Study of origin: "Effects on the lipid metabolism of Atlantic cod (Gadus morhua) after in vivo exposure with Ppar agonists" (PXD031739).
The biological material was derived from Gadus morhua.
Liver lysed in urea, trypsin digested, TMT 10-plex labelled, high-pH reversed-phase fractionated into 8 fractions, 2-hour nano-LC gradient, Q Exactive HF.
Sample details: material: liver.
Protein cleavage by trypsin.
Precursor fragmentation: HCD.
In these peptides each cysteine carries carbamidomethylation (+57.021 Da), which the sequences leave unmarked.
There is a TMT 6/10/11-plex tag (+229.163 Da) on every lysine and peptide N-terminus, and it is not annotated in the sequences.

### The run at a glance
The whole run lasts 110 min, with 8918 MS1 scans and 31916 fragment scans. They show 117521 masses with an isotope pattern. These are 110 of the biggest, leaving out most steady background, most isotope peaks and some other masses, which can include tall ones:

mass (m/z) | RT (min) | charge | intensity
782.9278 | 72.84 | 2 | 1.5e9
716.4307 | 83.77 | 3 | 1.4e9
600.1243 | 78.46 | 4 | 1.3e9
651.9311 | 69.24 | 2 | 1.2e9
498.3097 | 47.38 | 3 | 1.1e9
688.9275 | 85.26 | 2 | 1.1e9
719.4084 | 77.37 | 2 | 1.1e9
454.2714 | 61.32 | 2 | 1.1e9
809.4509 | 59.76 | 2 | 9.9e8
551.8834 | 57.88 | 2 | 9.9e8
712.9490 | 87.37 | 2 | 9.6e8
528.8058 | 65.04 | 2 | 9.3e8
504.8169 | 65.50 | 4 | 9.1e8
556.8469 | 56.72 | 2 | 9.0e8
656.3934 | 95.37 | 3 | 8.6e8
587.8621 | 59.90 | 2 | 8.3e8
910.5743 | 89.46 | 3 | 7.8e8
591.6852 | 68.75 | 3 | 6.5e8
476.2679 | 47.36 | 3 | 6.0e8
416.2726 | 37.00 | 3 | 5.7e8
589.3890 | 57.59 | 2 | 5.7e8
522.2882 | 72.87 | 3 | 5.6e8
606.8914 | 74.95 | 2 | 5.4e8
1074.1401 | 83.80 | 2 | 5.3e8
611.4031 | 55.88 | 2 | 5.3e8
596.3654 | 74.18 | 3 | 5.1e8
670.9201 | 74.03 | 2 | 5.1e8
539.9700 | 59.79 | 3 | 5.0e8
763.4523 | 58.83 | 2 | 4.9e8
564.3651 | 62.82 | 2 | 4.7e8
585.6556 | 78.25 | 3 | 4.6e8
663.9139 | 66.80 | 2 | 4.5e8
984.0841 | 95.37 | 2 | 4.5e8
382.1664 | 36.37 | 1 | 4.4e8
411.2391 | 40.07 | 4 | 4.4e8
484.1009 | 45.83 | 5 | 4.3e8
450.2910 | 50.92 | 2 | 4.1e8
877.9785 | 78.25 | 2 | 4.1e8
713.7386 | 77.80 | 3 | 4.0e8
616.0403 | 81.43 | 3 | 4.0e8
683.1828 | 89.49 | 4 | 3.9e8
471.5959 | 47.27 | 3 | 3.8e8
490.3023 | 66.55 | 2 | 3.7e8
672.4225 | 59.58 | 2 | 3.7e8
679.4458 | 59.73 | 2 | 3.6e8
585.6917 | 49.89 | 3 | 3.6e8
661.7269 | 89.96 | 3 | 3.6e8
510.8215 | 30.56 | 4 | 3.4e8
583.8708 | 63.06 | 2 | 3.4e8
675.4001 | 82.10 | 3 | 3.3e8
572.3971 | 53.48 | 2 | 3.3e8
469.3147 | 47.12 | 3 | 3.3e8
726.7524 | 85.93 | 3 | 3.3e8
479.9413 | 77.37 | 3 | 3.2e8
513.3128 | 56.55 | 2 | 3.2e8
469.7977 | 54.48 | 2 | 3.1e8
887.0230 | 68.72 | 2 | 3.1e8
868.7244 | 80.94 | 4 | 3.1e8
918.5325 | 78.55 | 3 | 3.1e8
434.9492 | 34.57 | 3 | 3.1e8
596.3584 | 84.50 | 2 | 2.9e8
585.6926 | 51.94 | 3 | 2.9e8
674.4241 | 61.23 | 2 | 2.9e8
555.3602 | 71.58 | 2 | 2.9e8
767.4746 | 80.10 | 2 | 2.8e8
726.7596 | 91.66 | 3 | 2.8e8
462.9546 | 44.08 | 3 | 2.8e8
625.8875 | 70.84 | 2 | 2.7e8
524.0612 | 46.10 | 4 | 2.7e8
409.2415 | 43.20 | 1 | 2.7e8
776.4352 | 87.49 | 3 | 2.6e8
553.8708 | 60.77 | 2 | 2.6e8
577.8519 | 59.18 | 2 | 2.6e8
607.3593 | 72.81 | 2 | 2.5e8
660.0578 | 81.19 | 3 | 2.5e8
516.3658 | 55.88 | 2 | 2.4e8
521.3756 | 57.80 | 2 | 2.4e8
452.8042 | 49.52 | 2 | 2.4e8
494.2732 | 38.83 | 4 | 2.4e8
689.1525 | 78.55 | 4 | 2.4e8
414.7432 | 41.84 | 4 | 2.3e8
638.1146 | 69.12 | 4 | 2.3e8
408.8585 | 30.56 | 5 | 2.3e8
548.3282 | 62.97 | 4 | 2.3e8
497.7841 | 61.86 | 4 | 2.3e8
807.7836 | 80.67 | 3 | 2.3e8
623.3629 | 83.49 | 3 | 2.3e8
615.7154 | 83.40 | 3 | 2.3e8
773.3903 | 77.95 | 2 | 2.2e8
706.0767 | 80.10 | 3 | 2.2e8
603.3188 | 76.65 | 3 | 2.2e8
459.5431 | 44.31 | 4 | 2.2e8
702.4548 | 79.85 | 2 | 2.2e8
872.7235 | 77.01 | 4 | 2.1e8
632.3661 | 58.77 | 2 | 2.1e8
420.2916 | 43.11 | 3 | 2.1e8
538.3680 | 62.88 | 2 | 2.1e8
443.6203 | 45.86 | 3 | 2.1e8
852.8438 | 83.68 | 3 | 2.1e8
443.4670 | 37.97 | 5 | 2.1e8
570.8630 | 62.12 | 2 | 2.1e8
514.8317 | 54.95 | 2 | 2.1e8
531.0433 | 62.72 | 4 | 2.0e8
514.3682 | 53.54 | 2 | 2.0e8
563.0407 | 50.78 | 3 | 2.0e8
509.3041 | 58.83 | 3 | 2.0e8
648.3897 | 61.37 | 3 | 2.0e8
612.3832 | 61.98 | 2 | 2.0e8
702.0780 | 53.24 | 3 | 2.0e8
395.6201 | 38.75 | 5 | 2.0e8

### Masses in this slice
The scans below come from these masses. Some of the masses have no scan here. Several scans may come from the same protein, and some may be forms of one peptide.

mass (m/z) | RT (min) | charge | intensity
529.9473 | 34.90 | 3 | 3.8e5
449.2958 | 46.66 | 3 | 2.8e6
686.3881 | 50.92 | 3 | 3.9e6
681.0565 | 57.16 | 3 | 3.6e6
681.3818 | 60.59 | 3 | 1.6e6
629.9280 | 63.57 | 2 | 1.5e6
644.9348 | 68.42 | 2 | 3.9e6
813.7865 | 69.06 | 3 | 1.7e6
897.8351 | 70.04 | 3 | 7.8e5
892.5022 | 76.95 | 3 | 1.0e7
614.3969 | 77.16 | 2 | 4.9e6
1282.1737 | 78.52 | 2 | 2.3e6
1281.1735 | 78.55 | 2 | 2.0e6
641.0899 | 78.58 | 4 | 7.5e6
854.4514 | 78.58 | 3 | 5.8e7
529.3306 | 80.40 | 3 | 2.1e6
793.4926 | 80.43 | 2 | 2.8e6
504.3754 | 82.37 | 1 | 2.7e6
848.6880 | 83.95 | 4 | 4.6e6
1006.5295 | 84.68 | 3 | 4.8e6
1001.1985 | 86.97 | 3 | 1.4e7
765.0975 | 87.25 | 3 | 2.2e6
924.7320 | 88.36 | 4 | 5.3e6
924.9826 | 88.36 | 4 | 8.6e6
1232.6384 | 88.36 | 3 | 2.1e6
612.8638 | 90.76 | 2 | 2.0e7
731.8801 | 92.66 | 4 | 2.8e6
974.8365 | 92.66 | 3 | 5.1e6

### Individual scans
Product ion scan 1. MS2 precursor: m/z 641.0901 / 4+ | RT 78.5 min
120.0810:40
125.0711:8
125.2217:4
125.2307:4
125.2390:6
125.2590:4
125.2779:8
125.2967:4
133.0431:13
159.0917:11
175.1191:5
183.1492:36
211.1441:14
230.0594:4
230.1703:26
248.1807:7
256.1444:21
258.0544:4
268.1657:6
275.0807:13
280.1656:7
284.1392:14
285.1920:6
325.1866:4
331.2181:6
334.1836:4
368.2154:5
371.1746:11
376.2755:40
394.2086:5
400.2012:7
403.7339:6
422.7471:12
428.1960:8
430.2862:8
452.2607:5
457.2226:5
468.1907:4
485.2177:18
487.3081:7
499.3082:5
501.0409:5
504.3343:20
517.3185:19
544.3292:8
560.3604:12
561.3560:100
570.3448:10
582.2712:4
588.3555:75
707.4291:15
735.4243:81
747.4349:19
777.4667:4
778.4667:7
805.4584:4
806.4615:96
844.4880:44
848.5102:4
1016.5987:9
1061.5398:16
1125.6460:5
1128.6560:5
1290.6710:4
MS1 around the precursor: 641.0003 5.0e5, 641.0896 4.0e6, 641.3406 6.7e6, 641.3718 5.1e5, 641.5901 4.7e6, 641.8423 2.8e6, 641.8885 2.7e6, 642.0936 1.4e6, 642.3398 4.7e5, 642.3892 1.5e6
Peak labels:
120.0810: immonium F
133.0431: immonium C(cam)
159.0917: immonium W
183.1492: internal PI-CO
211.1441: internal PI
230.1703: tag ion
256.1444: internal PW-CO
268.1657: internal PIG
275.0807: internal CN
284.1392: internal PW
325.1866: internal NPI
331.2181: b1
371.1746: internal PIC
376.2755: y1
422.7471: y5 2+
428.1960: internal PIGC
430.2862: b2
485.2177: internal PICN
487.3081: y2-NH3
499.3082: b3-H2O
504.3343: y2
517.3185: b3
544.3292: y3-NH3
560.3604: a4
561.3560: y3
570.3448: b4-H2O
582.2712: internal PICNP
588.3555: b4
707.4291: a5
735.4243: b5
747.4349: y4
778.4667: a6
806.4615: b6
844.4880: y5
1016.5987: b8
1061.5398: y7
1290.6710: b10
Best candidate: TVSAFAPICNPIGCPWGQK
Posterior probability: 99%
Source protein: S-formylglutathione hydrolase (esd, A0A8C5FN20)

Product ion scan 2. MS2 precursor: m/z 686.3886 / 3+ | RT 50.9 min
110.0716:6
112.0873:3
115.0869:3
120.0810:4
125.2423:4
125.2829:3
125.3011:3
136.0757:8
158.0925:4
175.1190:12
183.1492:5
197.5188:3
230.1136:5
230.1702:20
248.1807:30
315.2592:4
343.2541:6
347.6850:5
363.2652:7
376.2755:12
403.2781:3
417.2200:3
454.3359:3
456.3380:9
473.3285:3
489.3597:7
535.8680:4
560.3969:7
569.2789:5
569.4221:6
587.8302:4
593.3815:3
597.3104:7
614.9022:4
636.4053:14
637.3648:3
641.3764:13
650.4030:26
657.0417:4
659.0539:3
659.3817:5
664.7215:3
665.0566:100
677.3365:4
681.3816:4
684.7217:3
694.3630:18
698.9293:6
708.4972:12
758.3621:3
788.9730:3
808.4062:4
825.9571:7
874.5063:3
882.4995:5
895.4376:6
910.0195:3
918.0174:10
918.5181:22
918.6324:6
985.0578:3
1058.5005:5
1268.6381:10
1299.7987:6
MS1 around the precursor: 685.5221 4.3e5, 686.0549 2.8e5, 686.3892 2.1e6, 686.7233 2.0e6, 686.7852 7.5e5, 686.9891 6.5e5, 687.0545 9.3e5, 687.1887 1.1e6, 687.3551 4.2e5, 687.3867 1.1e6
Peak labels:
112.0873: immonium R-NH3
136.0757: immonium Y
158.0925: y1-NH3
175.1190: y1
230.1702: tag ion
315.2592: a1
343.2541: b1
363.2652: b4 2+
403.2781: b5-NH3 2+
417.2200: y4
456.3380: b2
569.4221: b3
593.3815: b8 2+
597.3104: y6-CH4SO
650.4030: b9 2+
665.0566: prec-CH4SO 3+
694.3630: y7-CH4SO
698.9293: b10 2+
708.4972: b4-NH3
758.3621: y7
808.4062: y8-CH4SO
895.4376: y9-CH4SO
918.6324: b6-NH3
1058.5005: y10-CH4SO
1268.6381: y12-CH4SO
1299.7987: b9
Best candidate: ILIRPIYSNPPM[Oxidation]NGAR
Posterior probability: 99%
Source protein: Aspartate aminotransferase (got2b, A0A8C5BWP0)

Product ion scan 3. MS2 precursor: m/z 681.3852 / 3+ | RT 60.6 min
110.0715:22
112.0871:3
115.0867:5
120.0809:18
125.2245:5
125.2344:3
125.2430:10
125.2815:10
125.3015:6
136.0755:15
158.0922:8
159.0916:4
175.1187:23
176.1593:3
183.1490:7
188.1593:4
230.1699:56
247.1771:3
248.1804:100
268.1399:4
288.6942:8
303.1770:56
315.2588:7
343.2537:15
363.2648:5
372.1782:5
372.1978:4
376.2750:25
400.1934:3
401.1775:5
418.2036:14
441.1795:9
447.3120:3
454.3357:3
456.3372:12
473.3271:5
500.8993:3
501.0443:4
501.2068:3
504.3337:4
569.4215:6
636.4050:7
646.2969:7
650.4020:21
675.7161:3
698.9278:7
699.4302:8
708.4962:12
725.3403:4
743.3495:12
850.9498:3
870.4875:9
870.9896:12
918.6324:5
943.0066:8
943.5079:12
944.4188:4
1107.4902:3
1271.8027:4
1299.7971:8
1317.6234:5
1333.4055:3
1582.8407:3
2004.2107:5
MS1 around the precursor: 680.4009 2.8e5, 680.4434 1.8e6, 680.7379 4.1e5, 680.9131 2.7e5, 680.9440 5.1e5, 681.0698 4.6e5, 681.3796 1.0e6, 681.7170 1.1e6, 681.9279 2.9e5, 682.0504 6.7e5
Relative to scan 2, this peptide measures about 15.01 Da lighter. Recurring here: scan 2's b1, b2, b3, b4 2+, b9, b9 2+, b10 2+ and y1. Moved by the same mass: that scan's y7 to 743.3495.
Peak labels:
112.0871: immonium R-NH3
136.0755: immonium Y
158.0922: y1-NH3
175.1187: y1
230.1699: tag ion
303.1770: y3
315.2588: a1
343.2537: b1
363.2648: b4 2+
372.1782: y7 2+
400.1934: y4-H2O
401.1775: y4-NH3
418.2036: y4
441.1795: internal PPMN[Deamidated]
456.3372: b2
569.4215: b3
646.2969: y6
650.4020: b9 2+
698.9278: b10 2+
699.4302: b10 2+ 13C
708.4962: b4-NH3
743.3495: y7
870.4875: b13 2+
870.9896: b13 2+ 13C
918.6324: b6-NH3
944.4188: y9
1107.4902: y10
1271.8027: a9
1299.7971: b9
1317.6234: y12
Best candidate: ILIRPIYSNPPMN[Deamidated]GAR
Posterior probability: 99%
Source protein: Aspartate aminotransferase (got2b, A0A8C5BWP0)

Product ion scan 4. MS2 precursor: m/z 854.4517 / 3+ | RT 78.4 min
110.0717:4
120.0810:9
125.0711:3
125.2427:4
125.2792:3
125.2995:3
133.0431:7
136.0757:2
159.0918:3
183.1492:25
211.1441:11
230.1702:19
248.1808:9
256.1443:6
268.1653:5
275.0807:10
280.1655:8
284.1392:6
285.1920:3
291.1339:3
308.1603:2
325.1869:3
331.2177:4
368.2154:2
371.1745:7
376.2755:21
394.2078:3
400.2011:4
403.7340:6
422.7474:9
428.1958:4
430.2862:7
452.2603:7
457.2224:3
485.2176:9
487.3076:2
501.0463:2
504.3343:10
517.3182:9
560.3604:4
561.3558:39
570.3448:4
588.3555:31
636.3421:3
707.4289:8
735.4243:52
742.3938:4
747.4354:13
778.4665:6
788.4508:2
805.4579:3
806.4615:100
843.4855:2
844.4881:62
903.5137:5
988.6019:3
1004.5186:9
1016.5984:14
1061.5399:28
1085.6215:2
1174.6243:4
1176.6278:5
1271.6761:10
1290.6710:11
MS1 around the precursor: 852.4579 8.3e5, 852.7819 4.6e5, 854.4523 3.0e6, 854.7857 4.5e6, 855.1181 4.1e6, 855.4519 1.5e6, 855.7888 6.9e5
Same neutral mass as scan 1, in a different charge state and at about the same time. Shared peaks include scan 1's b10, y1, y2, y3, y4, y5, y5 2+ and y7.
Peak labels:
120.0810: immonium F
133.0431: immonium C(cam)
159.0918: immonium W
183.1492: internal PI-CO
211.1441: internal PI
230.1702: tag ion
256.1443: internal PW-CO
268.1653: internal PIG
275.0807: internal CN
284.1392: internal PW
325.1869: internal NPI
331.2177: b1
371.1745: internal PIC
376.2755: y1
422.7474: y5 2+
428.1958: internal PIGC
430.2862: b2
485.2176: internal PICN
487.3076: y2-NH3
504.3343: y2
517.3182: b3
560.3604: a4
561.3558: y3
570.3448: b4-H2O
588.3555: b4
636.3421: y9 2+
707.4289: a5
735.4243: b5
747.4354: y4
778.4665: a6
788.4508: b6-H2O
806.4615: b6
844.4881: y5
903.5137: b7
988.6019: a8
1004.5186: y6
1016.5984: b8
1061.5399: y7
1174.6243: y8
1176.6278: b9
1271.6761: y9
1290.6710: b10
Best candidate: TVSAFAPICNPIGCPWGQK
Posterior probability: 99%
Source protein: S-formylglutathione hydrolase (esd, A0A8C5FN20)

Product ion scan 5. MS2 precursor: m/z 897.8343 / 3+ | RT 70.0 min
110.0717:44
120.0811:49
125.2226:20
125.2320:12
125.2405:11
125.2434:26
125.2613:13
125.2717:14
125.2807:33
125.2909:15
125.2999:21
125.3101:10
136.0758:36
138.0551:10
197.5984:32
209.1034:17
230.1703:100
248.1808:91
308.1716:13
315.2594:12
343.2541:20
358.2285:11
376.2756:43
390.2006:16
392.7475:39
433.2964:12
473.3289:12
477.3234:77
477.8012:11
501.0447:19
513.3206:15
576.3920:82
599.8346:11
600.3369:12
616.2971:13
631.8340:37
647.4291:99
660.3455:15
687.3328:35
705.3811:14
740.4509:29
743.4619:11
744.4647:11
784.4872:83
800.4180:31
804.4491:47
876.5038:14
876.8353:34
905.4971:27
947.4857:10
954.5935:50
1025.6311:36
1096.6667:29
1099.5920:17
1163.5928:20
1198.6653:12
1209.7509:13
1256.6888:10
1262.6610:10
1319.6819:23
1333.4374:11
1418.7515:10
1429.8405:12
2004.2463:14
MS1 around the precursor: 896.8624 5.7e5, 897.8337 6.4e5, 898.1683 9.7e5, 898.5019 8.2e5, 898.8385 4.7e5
Peak labels:
110.0717: immonium H
136.0758: immonium Y
209.1034: internal HA
230.1703: tag ion
308.1716: internal GIH
315.2594: a1
343.2541: b1
376.2756: y1
392.7475: y5 2+
477.3234: y2
477.8012: y7 2+
513.3206: y8 2+
576.3920: y3
647.4291: y4
705.3811: b5
740.4509: b6-CH4SO
784.4872: y5
804.4491: b6
876.5038: prec-CH4SO 3+
876.8353: prec-CH4SO 3+ 13C
905.4971: b7
954.5935: y7
1025.6311: y8
1096.6667: y9
1099.5920: b10-CH4SO
1163.5928: b10
1198.6653: b11-CH4SO
1209.7509: y10
1262.6610: b11
1319.6819: b12
1418.7515: b13-CH4SO
1429.8405: y12
Best candidate: ISM[Oxidation]AGVTSGNVGYLAAGIHAVTK
Posterior probability: 99%
Source protein: Aspartate aminotransferase (got2b, A0A8C5BWP0)

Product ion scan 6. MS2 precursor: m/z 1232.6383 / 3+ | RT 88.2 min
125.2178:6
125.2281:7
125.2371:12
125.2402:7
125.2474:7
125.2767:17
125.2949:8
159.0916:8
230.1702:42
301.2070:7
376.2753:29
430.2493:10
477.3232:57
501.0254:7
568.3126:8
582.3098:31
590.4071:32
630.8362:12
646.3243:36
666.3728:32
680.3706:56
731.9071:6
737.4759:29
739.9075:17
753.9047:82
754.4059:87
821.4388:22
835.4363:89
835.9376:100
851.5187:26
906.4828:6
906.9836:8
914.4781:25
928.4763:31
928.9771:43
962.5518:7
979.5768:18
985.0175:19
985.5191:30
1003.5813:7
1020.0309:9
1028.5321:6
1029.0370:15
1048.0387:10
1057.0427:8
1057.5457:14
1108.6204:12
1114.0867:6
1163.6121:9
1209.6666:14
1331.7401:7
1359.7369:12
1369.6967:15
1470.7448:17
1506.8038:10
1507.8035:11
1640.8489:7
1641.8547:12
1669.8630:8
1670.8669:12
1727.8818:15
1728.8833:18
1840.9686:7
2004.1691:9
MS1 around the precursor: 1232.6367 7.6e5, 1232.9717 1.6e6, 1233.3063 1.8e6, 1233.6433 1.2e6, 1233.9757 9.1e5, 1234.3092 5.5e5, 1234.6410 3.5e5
Peak labels:
159.0916: immonium W
230.1702: tag ion
301.2070: b1
376.2753: y1
430.2493: b2
477.3232: y2
582.3098: b6 2+
590.4071: y3
630.8362: b7 2+
646.3243: b4
680.3706: b8 2+
737.4759: y4
753.9047: b9 2+
754.4059: b9 2+ 13C
835.4363: b10 2+
835.9376: b10 2+ 13C
851.5187: y5
928.4763: b11 2+
928.9771: b11 2+ 13C
962.5518: y6-NH3
979.5768: y6
985.0175: b12 2+
985.5191: b12 2+ 13C
1003.5813: b5
1028.5321: b13 2+
1029.0370: b13 2+ 13C
1048.0387: b14-H2O 2+
1057.0427: b14 2+
1057.5457: b14 2+ 13C
1108.6204: y7
1163.6121: b6
1209.6666: y8
1331.7401: a8
1359.7369: b8
1369.6967: y9
1470.7448: y10
1506.8038: b9
1507.8035: b9 13C
1640.8489: y12
1641.8547: y12 13C
1669.8630: b10
1670.8669: b10 13C
1727.8818: y13
1728.8833: y13 13C
1840.9686: y14
Best candidate: AETDKCPVFYWLSGLTCTEQNFITK
Posterior probability: 99%
Source protein: S-formylglutathione hydrolase (esd, A0A8C5FN20)

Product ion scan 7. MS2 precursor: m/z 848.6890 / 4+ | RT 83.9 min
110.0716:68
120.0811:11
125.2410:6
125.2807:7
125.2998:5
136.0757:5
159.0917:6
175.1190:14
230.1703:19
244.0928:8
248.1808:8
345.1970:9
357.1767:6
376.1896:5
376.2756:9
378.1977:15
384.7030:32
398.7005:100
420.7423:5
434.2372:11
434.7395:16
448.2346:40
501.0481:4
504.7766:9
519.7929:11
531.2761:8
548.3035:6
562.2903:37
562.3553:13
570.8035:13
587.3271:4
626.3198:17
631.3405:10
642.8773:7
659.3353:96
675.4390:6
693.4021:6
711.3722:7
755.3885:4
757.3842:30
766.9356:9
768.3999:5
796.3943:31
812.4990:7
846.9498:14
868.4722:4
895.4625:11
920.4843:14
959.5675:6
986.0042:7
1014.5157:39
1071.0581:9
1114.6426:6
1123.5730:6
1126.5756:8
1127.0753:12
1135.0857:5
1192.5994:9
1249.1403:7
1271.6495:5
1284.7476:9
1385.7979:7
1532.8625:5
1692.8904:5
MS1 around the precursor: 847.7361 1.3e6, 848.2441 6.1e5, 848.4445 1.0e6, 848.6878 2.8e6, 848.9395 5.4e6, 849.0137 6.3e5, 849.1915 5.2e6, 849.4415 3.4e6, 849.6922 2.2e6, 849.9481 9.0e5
Peak labels:
110.0716: immonium H
120.0811: immonium F
159.0917: immonium W
175.1190: y1
230.1703: tag ion
244.0928: internal DQ
345.1970: b1
357.1767: internal IDQ
398.7005: b4 2+
448.2346: b5 2+
504.7766: b6 2+
531.2761: b2
562.2903: b7 2+
626.3198: b8 2+
631.3405: a3
642.8773: y9 2+
659.3353: b3
693.4021: y10 2+
711.3722: b10 2+
757.3842: y6
766.9356: y11 2+
768.3999: a4
796.3943: b4
846.9498: y12 2+
895.4625: b5
920.4843: y13 2+
986.0042: y14 2+
1014.5157: y15 2+
1071.0581: y16 2+
1114.6426: y7
1123.5730: b7
1126.5756: y17-NH3 2+
1127.0753: y17-NH3 2+ 13C
1135.0857: y17 2+
1192.5994: y18 2+
1249.1403: y19 2+
1284.7476: y9
1385.7979: y10
1532.8625: y11
1692.8904: y12
Best candidate: DWQHVIDQIGMFCFTGLKPEQVER
Posterior probability: 99%
Source protein: Aspartate aminotransferase (got2b, A0A8C5BWP0)

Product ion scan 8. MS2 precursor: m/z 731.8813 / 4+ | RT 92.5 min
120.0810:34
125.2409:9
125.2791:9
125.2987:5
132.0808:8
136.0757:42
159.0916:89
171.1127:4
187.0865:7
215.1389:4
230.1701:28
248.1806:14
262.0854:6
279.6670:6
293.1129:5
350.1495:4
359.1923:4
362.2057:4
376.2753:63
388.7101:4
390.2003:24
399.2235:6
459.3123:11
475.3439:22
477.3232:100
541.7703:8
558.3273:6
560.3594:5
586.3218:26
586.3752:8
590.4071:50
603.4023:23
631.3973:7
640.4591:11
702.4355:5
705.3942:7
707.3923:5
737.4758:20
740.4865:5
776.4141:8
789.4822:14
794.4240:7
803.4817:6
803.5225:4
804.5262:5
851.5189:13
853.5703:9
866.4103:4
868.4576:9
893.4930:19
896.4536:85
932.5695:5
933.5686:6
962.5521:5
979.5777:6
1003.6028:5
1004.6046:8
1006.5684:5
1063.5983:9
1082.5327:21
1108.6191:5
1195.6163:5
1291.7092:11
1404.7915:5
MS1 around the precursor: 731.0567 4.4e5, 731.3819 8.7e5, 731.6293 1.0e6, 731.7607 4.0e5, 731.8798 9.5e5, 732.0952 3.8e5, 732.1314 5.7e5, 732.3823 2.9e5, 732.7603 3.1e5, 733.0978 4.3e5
Peak labels:
120.0810: immonium F
136.0757: immonium Y
159.0916: immonium W
171.1127: internal GL
215.1389: internal LT
230.1701: tag ion
262.0854: internal TC
350.1495: internal YW
359.1923: internal SGLT
362.2057: a1
376.2753: y1
390.2003: b1
459.3123: y2-H2O
477.3232: y2
558.3273: a3
586.3218: b3
590.4071: y3
737.4758: y4
851.5189: y5
868.4576: a5
896.4536: b5
962.5521: y6-NH3
979.5777: y6
1082.5327: b6
1108.6191: y7
1195.6163: b7
Best candidate: CPVFYWLSGLTCTEQNFITK picked at isotope +2
Posterior probability: 99%
Source protein: S-formylglutathione hydrolase (esd, A0A8C5FN20)

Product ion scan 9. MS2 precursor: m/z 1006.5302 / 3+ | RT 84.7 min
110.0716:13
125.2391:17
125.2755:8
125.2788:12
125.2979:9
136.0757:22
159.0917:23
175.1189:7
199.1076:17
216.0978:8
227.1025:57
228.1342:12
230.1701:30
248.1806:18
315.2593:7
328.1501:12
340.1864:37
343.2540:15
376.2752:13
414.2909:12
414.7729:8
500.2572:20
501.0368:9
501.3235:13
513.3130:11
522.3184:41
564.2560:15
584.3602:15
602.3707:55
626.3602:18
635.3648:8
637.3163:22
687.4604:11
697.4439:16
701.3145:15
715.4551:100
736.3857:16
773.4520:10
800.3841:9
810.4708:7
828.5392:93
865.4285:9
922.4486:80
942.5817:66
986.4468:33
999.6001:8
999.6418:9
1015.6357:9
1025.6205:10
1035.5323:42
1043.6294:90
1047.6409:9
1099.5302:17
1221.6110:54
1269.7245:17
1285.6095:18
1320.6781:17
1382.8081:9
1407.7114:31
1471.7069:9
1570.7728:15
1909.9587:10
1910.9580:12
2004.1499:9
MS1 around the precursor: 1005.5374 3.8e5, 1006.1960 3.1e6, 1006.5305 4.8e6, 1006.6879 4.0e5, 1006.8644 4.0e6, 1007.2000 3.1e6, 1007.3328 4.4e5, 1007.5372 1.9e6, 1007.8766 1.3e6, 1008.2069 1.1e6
Peak labels:
110.0716: immonium H
136.0757: immonium Y
159.0917: immonium W
175.1189: y1
199.1076: internal TP
216.0978: internal NT
227.1025: internal PE
228.1342: internal LN
230.1701: tag ion
315.2593: a1
328.1501: internal TPE
340.1864: internal PEL
343.2540: b1
414.2909: b2
500.2572: y5-CH4SO
501.3235: b3
564.2560: y5
584.3602: b4-H2O
602.3707: b4
637.3163: y6-CH4SO
687.4604: a5
697.4439: b5-H2O
701.3145: y6
715.4551: b5
736.3857: y7-CH4SO
800.3841: y7
828.5392: b6
865.4285: y15-H2O 2+
922.4486: y9-CH4SO
942.5817: b7
986.4468: y9
1015.6357: a8
1025.6205: b8-H2O
1035.5323: y10-CH4SO
1043.6294: b8
1099.5302: y10
1221.6110: y11-CH4SO
1269.7245: b10
1285.6095: y11
1320.6781: b22-NH3 2+
1382.8081: b11
1407.7114: y13-CH4SO
1471.7069: y13
1570.7728: y14-CH4SO
1909.9587: y17-CH4SO
1910.9580: y17-CH4SO 13C
Best candidate: IASTILNTPELYSVWLGEVHGM[Oxidation]ANR picked at isotope +1
Posterior probability: 99%
Source protein: Aspartate aminotransferase (got2b, A0A8C5BWP0)

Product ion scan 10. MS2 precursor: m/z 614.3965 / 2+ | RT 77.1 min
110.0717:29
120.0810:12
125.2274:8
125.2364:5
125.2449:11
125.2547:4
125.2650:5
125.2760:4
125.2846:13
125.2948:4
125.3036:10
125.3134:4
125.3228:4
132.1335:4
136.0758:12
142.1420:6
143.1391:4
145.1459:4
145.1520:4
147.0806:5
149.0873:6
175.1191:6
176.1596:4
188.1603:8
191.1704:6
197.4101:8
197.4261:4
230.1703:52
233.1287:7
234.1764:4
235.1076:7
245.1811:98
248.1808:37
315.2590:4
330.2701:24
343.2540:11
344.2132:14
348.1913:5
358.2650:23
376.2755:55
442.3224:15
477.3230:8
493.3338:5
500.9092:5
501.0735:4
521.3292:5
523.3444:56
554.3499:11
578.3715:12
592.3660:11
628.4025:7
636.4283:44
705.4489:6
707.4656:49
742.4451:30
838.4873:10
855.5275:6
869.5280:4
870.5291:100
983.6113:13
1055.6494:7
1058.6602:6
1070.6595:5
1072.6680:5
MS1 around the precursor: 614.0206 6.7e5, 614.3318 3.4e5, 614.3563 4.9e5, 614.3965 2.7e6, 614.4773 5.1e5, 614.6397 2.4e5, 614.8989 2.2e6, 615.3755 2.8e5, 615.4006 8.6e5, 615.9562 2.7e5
Peak labels: no assignments
Best candidate: unidentified

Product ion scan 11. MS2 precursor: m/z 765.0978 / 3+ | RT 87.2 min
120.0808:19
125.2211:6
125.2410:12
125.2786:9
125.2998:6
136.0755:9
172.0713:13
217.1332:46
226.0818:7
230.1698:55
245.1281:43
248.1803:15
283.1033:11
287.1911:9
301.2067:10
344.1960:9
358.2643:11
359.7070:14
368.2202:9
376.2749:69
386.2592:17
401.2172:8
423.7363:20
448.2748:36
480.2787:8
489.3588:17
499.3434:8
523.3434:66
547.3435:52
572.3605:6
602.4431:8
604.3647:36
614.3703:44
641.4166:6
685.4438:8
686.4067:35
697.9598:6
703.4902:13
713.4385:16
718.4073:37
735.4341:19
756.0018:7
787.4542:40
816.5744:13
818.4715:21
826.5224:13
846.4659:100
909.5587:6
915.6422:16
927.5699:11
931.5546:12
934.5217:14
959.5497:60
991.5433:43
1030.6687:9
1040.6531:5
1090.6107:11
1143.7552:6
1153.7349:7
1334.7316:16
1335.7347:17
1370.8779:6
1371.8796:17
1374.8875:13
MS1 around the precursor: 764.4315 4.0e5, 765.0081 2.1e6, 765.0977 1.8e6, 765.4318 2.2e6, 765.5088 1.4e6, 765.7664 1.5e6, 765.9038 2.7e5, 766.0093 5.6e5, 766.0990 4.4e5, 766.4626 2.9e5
Peak labels:
120.0808: immonium F
136.0755: immonium Y
172.0713: internal GN
217.1332: internal PF-CO
230.1698: tag ion
245.1281: internal PF
301.2067: b1
344.1960: internal PFV
358.2643: y1-H2O
376.2749: y1
401.2172: internal PFVG
448.2748: b2
523.3434: y2
547.3435: b3
604.3647: b4
686.4067: y3
718.4073: b5
787.4542: y4
818.4715: a6
846.4659: b6
931.5546: a7
934.5217: y5
959.5497: b7
991.5433: y6
1090.6107: y7
1334.7316: y9
1335.7347: y9 13C
Best candidate: AFVGNQLPFVGFTYFK
Posterior probability: 99%
Source protein: non-specific serine/threonine protein kinase (LOC115534124, A0A8C5B8N6)
Probable second peptide in the scan: GVIDVLTLLK (2+), giving b2 386.2592, y2 489.3588, b3 499.3434, y3 602.4431, b4 614.3703, y4 703.4902, b5 713.4385, y5 816.5744, b6 826.5224, y6 915.6422, b7 927.5699, y7 1030.6687, b8 1040.6531, y8 1143.7552, b9 1153.7349

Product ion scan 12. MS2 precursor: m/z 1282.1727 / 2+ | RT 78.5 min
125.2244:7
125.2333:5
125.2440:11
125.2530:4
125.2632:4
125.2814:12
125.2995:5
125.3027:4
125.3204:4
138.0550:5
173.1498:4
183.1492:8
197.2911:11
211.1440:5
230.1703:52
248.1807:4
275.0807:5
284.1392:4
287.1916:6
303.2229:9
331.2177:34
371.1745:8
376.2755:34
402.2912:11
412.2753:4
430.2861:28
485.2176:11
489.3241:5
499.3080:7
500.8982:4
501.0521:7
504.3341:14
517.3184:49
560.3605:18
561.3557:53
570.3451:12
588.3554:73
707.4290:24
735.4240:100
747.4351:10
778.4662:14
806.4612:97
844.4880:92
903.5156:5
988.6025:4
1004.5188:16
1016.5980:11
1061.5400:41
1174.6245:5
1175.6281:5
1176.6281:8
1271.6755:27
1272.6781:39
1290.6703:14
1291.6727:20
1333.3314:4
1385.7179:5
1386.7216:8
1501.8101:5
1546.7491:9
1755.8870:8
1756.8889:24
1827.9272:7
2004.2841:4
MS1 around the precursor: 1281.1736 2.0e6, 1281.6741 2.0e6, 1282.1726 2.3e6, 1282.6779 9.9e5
Peak labels:
183.1492: internal PI-CO
211.1440: internal PI
230.1703: tag ion
275.0807: internal CN
284.1392: internal PW
303.2229: a1
331.2177: b1
371.1745: internal PIC
376.2755: y1
402.2912: a2
412.2753: b2-H2O
430.2861: b2
485.2176: internal PICN
489.3241: a3
499.3080: b3-H2O
504.3341: y2
517.3184: b3
560.3605: a4
561.3557: y3
570.3451: b4-H2O
588.3554: b4
707.4290: a5
735.4240: b5
747.4351: y4
778.4662: a6
806.4612: b6
844.4880: y5
903.5156: b7
988.6025: a8
1004.5188: y6
1016.5980: b8
1061.5400: y7
1174.6245: y8
1175.6281: y8 13C
1176.6281: b9
1271.6755: y9
1272.6781: y9 13C
1290.6703: b10
1291.6727: b10 13C
1385.7179: y10
1386.7216: y10 13C
1755.8870: y13
1756.8889: y13 13C
Best candidate: TVSAFAPICNPIGCPWGQK picked at isotope +2
Posterior probability: 80%
Alternative assignments: TVSAFAPICN[Deamidated]PIGCPWGQK picked at isotope +1, probability 20%
Either deamidation, or the instrument picked a heavier isotope.
Source protein: S-formylglutathione hydrolase (esd, A0A8C5FN20)

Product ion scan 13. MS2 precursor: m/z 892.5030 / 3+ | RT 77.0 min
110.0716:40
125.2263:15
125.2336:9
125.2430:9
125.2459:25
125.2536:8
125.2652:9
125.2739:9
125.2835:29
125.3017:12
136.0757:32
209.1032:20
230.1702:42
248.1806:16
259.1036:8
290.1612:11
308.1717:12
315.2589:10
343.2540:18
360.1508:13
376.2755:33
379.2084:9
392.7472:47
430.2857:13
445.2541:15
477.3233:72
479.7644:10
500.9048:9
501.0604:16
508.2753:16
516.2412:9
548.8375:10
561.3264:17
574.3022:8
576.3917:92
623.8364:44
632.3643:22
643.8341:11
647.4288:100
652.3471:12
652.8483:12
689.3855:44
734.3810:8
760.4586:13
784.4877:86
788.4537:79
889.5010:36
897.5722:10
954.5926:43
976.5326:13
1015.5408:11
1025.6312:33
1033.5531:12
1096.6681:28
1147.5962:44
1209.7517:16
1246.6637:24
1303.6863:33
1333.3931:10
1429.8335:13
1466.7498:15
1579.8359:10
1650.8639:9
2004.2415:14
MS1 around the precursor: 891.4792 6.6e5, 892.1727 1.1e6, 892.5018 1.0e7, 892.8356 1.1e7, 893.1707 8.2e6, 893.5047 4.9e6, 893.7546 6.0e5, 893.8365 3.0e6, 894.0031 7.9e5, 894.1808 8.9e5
Relative to scan 5, this peptide measures about 15.99 Da lighter. Shared peaks include that scan's y4, y5, y5 2+, y7, y8, y9, y10 and y12. Shifted by that mass: that scan's b5 to 689.3855, b6 to 788.4537, b7 to 889.5010, b10 to 1147.5962, b11 to 1246.6637.
Peak labels:
110.0716: immonium H
136.0757: immonium Y
209.1032: internal HA
230.1702: tag ion
259.1036: internal SGN
308.1717: internal GIH
315.2589: a1
343.2540: b1
360.1508: internal TSGN
376.2755: y1
379.2084: internal AGIH
392.7472: y5 2+
430.2857: b2
477.3233: y2
548.8375: y9 2+
561.3264: b3
576.3917: y3
632.3643: b4
647.4288: y4
689.3855: b5
760.4586: a6
784.4877: y5
788.4537: b6
889.5010: b7
897.5722: y6
954.5926: y7
976.5326: b8
1015.5408: b9-H2O
1025.6312: y8
1033.5531: b9
1096.6681: y9
1147.5962: b10
1209.7517: y10
1246.6637: b11
1303.6863: b12
1429.8335: y12
1466.7498: b13
1579.8359: b14
1650.8639: b15
Best candidate: ISMAGVTSGNVGYLAAGIHAVTK
Posterior probability: 99%
Source protein: Aspartate aminotransferase (got2b, A0A8C5BWP0)

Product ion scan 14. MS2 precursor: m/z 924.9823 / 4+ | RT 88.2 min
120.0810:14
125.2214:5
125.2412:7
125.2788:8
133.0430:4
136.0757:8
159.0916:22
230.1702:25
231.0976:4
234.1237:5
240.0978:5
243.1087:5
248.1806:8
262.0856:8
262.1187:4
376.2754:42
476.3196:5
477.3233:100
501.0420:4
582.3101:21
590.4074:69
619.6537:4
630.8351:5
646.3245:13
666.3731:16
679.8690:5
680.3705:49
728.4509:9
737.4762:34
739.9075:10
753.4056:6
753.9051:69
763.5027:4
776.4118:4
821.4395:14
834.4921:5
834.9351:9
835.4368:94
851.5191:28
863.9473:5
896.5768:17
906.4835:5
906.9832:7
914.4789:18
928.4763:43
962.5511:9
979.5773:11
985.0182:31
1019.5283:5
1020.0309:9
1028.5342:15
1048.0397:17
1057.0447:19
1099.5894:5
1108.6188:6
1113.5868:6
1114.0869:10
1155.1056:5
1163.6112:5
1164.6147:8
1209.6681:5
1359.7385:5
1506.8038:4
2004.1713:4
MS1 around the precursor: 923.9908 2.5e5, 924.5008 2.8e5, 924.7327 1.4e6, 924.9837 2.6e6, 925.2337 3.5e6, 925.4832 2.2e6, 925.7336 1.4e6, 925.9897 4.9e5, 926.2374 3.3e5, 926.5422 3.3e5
Peak labels:
120.0810: immonium F
133.0430: immonium C(cam)
136.0757: immonium Y
159.0916: immonium W
230.1702: tag ion
231.0976: internal ET
234.1237: internal NF-CO
243.1087: internal QN
262.0856: internal TC
262.1187: internal NF
376.2754: y1
477.3233: y2
582.3101: b6 2+
590.4074: y3
630.8351: b7 2+
646.3245: b4
680.3705: b8 2+
737.4762: y4
753.9051: b9 2+
834.4921: y5-NH3
835.4368: b10 2+
851.5191: y5
928.4763: b11 2+
962.5511: y6-NH3
979.5773: y6
985.0182: b12 2+
1019.5283: b13-H2O 2+
1020.0309: b13-H2O 2+ 13C
1028.5342: b13 2+
1048.0397: b14-H2O 2+
1057.0447: b14 2+
1108.6188: y7
1113.5868: b15 2+
1114.0869: b15 2+ 13C
1155.1056: b16-H2O 2+
1163.6112: b6
1164.6147: b6 13C
1209.6681: y8
1359.7385: b8
1506.8038: b9
Best candidate: AETDKCPVFYWLSGLTCTEQNFITK picked at isotope +1
Posterior probability: 99%
Source protein: S-formylglutathione hydrolase (esd, A0A8C5FN20)

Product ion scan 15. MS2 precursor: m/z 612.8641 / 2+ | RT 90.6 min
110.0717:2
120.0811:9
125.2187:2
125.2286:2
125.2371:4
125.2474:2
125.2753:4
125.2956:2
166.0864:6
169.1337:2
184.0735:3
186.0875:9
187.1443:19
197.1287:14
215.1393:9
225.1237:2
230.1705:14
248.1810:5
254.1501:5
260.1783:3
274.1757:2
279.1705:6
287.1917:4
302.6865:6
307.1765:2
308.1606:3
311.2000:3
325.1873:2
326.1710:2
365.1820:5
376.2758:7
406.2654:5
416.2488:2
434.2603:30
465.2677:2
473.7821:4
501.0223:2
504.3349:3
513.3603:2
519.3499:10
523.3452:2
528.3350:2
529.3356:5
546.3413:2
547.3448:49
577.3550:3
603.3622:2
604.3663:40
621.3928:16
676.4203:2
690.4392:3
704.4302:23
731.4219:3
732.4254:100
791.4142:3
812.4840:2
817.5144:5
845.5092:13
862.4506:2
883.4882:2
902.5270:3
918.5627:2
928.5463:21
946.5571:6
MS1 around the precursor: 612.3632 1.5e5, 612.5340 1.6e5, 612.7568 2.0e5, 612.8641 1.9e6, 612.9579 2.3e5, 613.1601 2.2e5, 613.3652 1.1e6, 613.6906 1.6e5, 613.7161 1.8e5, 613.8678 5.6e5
Peak labels: no assignments
Best candidate: unassigned

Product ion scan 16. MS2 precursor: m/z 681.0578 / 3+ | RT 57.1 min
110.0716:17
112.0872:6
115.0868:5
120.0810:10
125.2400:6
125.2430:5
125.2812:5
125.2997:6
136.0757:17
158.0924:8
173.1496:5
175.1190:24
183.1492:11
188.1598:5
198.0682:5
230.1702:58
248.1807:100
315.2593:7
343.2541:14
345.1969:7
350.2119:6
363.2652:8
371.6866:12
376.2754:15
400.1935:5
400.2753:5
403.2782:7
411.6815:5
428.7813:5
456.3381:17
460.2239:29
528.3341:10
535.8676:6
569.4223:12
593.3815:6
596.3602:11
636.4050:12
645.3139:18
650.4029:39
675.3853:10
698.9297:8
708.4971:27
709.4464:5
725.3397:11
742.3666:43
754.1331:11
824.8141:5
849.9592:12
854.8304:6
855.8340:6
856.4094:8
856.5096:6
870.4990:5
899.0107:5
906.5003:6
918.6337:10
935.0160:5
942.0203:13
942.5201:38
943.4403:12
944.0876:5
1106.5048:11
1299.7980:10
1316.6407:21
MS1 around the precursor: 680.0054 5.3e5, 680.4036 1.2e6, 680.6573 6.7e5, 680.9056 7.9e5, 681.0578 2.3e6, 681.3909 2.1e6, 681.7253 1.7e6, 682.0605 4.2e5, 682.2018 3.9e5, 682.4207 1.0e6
Relative to scan 3, this peptide measures about 0.98 Da lighter. The peaks in common include that scan's b1, b2, b3, b4 2+, b9, b9 2+, b10 2+ and y1. Shifted by that mass, divided by the ion's charge: that scan's y6 to 645.3139, y7 to 742.3666, y7 2+ to 371.6866, y9 to 943.4403, y10 to 1106.5048.
Peak labels:
112.0872: immonium R-NH3
136.0757: immonium Y
158.0924: y1-NH3
175.1190: y1
230.1702: tag ion
315.2593: a1
343.2541: b1
363.2652: b4 2+
371.6866: y7 2+
400.1935: y4-NH3
403.2782: b5-NH3 2+
456.3381: b2
569.4223: b3
593.3815: b8 2+
645.3139: y6
650.4029: b9 2+
675.3853: prec-NH3 3+
698.9297: b10 2+
708.4971: b4-NH3
725.3397: y7-NH3
742.3666: y7
849.9592: y15 2+
856.4094: y8
918.6337: b6-NH3
943.4403: y9
1106.5048: y10
1299.7980: b9
1316.6407: y12
Best candidate: ILIRPIYSNPPMNGAR
Posterior probability: 99%
Source protein: Aspartate aminotransferase (got2b, A0A8C5BWP0)

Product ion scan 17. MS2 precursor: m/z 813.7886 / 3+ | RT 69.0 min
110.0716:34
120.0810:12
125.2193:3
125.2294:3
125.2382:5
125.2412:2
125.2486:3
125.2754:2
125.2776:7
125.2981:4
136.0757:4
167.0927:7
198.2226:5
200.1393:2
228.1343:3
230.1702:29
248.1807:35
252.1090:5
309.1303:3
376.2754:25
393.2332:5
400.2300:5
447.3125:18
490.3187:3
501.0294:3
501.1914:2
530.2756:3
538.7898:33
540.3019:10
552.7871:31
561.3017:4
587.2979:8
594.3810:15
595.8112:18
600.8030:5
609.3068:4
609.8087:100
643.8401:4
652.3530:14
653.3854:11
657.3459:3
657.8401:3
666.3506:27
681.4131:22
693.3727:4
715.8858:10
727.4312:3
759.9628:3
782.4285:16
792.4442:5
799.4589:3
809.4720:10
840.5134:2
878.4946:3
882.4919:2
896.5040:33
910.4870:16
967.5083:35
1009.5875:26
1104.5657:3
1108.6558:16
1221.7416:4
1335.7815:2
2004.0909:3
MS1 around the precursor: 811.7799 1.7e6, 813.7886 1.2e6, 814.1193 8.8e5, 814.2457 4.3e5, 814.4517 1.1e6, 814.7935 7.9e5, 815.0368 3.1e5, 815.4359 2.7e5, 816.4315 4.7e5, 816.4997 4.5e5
Peak labels:
110.0716: immonium H
120.0810: immonium F
136.0757: immonium Y
200.1393: internal NI-CO
228.1343: internal NI
230.1702: tag ion
252.1090: internal HN
309.1303: internal GHN
376.2754: y1
393.2332: b1
447.3125: y2
540.3019: b2
552.7871: b7 2+
594.3810: y3
600.8030: b8-H2O 2+
609.8087: b8 2+
653.3854: b3
657.3459: b9-H2O 2+
657.8401: b9-NH3 2+
666.3506: b9 2+
681.4131: y4
715.8858: b10 2+
782.4285: b4
792.4442: y5-NH3
809.4720: y5
878.4946: y6-H2O
882.4919: a5
896.5040: y6
910.4870: b5
967.5083: b6
1009.5875: y7
1104.5657: b7
1108.6558: y8
1221.7416: y9
1335.7815: y10
Best candidate: YFIEQGHNIVLSQSFAK
Posterior probability: 99%
Source protein: Aspartate aminotransferase (got2b, A0A8C5BWP0)

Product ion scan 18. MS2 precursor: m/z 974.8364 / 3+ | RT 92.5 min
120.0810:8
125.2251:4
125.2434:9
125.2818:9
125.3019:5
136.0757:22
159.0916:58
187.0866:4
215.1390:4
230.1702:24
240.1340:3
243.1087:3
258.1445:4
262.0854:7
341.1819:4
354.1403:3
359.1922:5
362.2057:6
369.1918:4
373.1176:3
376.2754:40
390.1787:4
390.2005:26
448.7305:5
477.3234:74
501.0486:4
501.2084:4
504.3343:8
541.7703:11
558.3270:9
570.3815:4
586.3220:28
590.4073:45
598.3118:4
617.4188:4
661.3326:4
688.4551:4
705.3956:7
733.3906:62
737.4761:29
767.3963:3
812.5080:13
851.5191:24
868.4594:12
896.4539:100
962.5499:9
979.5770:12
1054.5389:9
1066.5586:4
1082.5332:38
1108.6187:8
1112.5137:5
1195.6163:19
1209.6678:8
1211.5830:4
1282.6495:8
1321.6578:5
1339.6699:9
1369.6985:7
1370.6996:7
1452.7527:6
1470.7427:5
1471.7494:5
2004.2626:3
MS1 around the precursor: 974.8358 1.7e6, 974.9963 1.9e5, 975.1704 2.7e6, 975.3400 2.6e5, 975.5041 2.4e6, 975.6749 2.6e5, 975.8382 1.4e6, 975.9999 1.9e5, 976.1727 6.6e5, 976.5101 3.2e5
Against scan 6, this peptide measures about 773.41 Da lighter. The peaks in common include that scan's y3, y4, y5, y6, y7, y8, y9 and y10. Shifted by that mass: that scan's b6 to 390.2005 (b1 here), b8 to 586.3220 (b3 here), b9 to 733.3906 (b4 here), b10 to 896.4539 (b5 here).
Peak labels:
120.0810: immonium F
136.0757: immonium Y
159.0916: immonium W
215.1390: internal LT
230.1702: tag ion
240.1340: internal LSG-H2O
243.1087: internal QN
258.1445: internal LSG
262.0854: internal TC
359.1922: internal SGLT
362.2057: a1
376.2754: y1
390.1787: internal QNF
390.2005: b1
477.3234: y2
558.3270: a3
586.3220: b3
590.4073: y3
705.3956: a4
733.3906: b4
737.4761: y4
851.5191: y5
868.4594: a5
896.4539: b5
962.5499: y6-NH3
979.5770: y6
1054.5389: a6
1082.5332: b6
1108.6187: y7
1195.6163: b7
1209.6678: y8
1282.6495: b8
1321.6578: b9-H2O
1339.6699: b9
1369.6985: y9
1370.6996: y9 13C
1452.7527: b10
1470.7427: y10
1471.7494: y10 13C
Best candidate: CPVFYWLSGLTCTEQNFITK
Posterior probability: 99%
Source protein: S-formylglutathione hydrolase (esd, A0A8C5FN20)

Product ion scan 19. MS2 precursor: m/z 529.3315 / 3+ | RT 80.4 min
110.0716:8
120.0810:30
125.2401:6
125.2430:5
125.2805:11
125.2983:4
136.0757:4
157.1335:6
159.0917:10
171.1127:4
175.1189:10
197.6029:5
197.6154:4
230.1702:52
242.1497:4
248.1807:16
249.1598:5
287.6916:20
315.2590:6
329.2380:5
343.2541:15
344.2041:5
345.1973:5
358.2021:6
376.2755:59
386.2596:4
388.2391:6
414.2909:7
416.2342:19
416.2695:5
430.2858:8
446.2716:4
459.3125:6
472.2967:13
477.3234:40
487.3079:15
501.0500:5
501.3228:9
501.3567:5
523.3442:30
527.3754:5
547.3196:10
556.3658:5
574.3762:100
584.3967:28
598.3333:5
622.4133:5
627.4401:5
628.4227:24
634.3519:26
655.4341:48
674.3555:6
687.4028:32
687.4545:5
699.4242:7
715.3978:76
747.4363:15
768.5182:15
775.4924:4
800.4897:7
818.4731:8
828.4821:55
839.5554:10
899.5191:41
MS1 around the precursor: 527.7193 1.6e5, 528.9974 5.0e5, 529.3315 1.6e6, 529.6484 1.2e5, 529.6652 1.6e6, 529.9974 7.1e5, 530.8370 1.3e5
Peak labels:
159.0917: immonium W
230.1702: tag ion
287.6916: y3 2+
315.2590: a1
343.2541: b1
376.2755: y1
459.3125: y2-H2O
472.2967: b2
477.3234: y2
501.3228: a3
556.3658: y3-H2O
574.3762: y3
687.4028: a4
687.4545: y4
715.3978: b4
800.4897: a5
828.4821: b5
899.5191: b6
Best candidate: LEGWLALPTK
Posterior probability: 95%
Source protein: non-specific serine/threonine protein kinase (LOC115534124, A0A8C5B8N6)

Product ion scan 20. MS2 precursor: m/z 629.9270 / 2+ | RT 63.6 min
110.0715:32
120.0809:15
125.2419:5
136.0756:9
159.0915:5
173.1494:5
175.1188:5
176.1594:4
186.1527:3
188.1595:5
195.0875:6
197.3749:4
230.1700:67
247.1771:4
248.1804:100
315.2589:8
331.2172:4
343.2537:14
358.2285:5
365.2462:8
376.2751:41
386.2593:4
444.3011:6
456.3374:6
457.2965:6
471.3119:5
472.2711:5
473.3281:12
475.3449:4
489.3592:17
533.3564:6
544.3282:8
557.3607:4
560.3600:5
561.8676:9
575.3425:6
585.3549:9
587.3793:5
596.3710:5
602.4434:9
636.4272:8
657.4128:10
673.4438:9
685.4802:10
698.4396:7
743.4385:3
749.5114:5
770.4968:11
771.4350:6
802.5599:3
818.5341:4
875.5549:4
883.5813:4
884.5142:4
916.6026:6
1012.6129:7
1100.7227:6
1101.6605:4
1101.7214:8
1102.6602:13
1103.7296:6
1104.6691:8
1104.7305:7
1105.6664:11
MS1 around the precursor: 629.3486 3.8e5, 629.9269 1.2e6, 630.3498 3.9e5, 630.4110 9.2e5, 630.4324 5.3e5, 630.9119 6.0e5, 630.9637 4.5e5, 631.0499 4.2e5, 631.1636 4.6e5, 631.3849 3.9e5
Peak labels:
230.1700: tag ion
315.2589: a1
343.2537: b1
376.2751: y1
457.2965: b2
489.3592: y2
544.3282: b3
602.4434: y3
657.4128: b4
770.4968: b5
802.5599: y5
883.5813: b6
916.6026: y6
Best candidate: LNSIIIK
Posterior probability: 98%
Source protein: non-specific serine/threonine protein kinase (LOC115534124, A0A8C5B8N6)

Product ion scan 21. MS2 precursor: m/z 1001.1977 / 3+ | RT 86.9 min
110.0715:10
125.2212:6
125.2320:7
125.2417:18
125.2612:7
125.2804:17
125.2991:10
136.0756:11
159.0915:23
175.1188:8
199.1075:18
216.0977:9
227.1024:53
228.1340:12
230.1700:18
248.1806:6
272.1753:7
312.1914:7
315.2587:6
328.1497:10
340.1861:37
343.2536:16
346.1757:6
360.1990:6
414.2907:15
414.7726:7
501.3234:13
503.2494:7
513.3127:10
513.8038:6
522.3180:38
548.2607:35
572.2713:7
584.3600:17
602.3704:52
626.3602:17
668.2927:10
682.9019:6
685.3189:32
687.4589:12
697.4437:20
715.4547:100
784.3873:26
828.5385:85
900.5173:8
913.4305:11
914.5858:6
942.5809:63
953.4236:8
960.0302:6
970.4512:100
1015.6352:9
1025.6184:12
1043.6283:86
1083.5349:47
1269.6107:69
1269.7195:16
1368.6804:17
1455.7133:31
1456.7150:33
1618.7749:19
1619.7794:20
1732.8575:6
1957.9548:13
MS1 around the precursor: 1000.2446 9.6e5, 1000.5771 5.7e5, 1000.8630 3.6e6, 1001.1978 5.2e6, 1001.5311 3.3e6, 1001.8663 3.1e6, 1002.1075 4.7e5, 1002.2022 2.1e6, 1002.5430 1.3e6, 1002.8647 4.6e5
Peak labels:
110.0715: immonium H
136.0756: immonium Y
159.0915: immonium W
175.1188: y1
199.1075: internal TP
216.0977: internal NT
227.1024: internal PE
228.1340: internal LN
230.1700: tag ion
315.2587: a1
328.1497: internal TPE
340.1861: internal PEL
343.2536: b1
360.1990: y3
414.2907: b2
501.3234: b3
503.2494: internal PELY
548.2607: y5
584.3600: b4-H2O
602.3704: b4
668.2927: y6-NH3
685.3189: y6
687.4589: a5
697.4437: b5-H2O
715.4547: b5
784.3873: y7
828.5385: b6
913.4305: y8
914.5858: a7
942.5809: b7
953.4236: y9-NH3
970.4512: y9
1015.6352: a8
1025.6184: b8-H2O
1043.6283: b8
1083.5349: y10
1269.6107: y11
1269.7195: b10
1368.6804: y12
1455.7133: y13
1456.7150: y13 13C
1618.7749: y14
1619.7794: y14 13C
1957.9548: y17
Best candidate: IASTILNTPELYSVWLGEVHGMANR picked at isotope +1
Posterior probability: 99%
Source protein: Aspartate aminotransferase (got2b, A0A8C5BWP0)

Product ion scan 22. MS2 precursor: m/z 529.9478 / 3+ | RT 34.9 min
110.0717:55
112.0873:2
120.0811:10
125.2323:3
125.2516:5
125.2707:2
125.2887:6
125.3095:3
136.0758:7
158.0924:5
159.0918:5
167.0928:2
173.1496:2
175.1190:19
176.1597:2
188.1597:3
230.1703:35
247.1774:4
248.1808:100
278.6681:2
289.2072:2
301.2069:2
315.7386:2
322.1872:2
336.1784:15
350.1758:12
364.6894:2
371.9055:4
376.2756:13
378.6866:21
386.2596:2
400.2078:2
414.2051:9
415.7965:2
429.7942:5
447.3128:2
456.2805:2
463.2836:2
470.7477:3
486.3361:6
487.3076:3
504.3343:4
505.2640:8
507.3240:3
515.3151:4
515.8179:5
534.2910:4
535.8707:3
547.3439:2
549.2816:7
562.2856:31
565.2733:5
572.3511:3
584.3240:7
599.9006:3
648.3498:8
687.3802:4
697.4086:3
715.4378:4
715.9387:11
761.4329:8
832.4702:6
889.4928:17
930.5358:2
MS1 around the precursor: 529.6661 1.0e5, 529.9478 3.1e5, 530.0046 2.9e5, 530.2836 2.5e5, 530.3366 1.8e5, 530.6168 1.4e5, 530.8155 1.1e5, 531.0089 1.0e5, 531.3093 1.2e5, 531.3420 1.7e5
Peak labels:
110.0717: immonium H
112.0873: immonium R-NH3
158.0924: y1-NH3
175.1190: y1
230.1703: tag ion
289.2072: a1
350.1758: b5 2+
378.6866: b6 2+
414.2051: b7 2+
470.7477: b8 2+
505.2640: b3
534.2910: a4
549.2816: y4
562.2856: b4
648.3498: y5
761.4329: y6
832.4702: y7
889.4928: y8
Best candidate: SMGGHGALVCTLR
Posterior probability: 99%
Source protein: S-formylglutathione hydrolase (esd, A0A8C5FN20)

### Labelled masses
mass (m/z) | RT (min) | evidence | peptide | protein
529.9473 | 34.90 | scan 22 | SMGGHGALVCTLR | esd
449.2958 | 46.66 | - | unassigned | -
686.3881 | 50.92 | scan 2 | ILIRPIYSNPPM[Oxidation]NGAR | got2b
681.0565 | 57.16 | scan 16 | ILIRPIYSNPPMNGAR | got2b
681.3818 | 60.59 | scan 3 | ILIRPIYSNPPMN[Deamidated]GAR | got2b
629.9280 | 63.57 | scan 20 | LNSIIIK | non-specific serine/threonine protein kinase (A0A8C5B8N6)
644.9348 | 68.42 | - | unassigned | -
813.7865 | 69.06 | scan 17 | YFIEQGHNIVLSQSFAK | got2b
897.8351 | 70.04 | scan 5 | ISM[Oxidation]AGVTSGNVGYLAAGIHAVTK | got2b
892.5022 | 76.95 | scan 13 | ISMAGVTSGNVGYLAAGIHAVTK | got2b
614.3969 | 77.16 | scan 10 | unassigned | -
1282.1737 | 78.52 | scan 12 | TVSAFAPICNPIGCPWGQK picked at isotope +2 (uncertain) | esd
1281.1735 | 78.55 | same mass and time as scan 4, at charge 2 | TVSAFAPICNPIGCPWGQK | esd
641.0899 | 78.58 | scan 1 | TVSAFAPICNPIGCPWGQK | esd
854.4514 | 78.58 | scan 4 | TVSAFAPICNPIGCPWGQK | esd
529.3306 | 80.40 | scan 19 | LEGWLALPTK | non-specific serine/threonine protein kinase (A0A8C5B8N6)
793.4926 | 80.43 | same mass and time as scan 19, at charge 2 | LEGWLALPTK | non-specific serine/threonine protein kinase (A0A8C5B8N6)
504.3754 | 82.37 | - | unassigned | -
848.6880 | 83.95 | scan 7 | DWQHVIDQIGMFCFTGLKPEQVER | got2b
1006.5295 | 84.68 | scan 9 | IASTILNTPELYSVWLGEVHGM[Oxidation]ANR picked at isotope +1 | got2b
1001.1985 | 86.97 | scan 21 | IASTILNTPELYSVWLGEVHGMANR picked at isotope +1 | got2b
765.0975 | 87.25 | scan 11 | AFVGNQLPFVGFTYFK | non-specific serine/threonine protein kinase (A0A8C5B8N6)
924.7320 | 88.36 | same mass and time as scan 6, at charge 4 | AETDKCPVFYWLSGLTCTEQNFITK | esd
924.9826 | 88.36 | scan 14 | AETDKCPVFYWLSGLTCTEQNFITK picked at isotope +1 | esd
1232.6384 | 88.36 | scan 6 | AETDKCPVFYWLSGLTCTEQNFITK | esd
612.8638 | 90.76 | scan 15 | unassigned | -
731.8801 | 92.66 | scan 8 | CPVFYWLSGLTCTEQNFITK picked at isotope +2 | esd
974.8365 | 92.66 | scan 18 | CPVFYWLSGLTCTEQNFITK | esd

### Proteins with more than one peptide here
- Scans 1, 4, 6, 8, 12, 14, 18 and 22: 4 peptides of S-formylglutathione hydrolase (esd, A0A8C5FN20). These scans cover residues 116-140, 225-237 and 244-262 of its 358 residues.
- Scans 2, 3, 5, 7, 9, 13, 16, 17 and 21: 5 peptides of Aspartate aminotransferase (got2b, A0A8C5BWP0). These scans cover residues 280-296, 327-367, 387-410 and 425-447 of its 447 residues.
- Scans 11, 19 and 20: 3 peptides of non-specific serine/threonine protein kinase (LOC115534124, A0A8C5B8N6). These scans cover residues 387-402, 1065-1071 and 1213-1222 of its 1473 residues.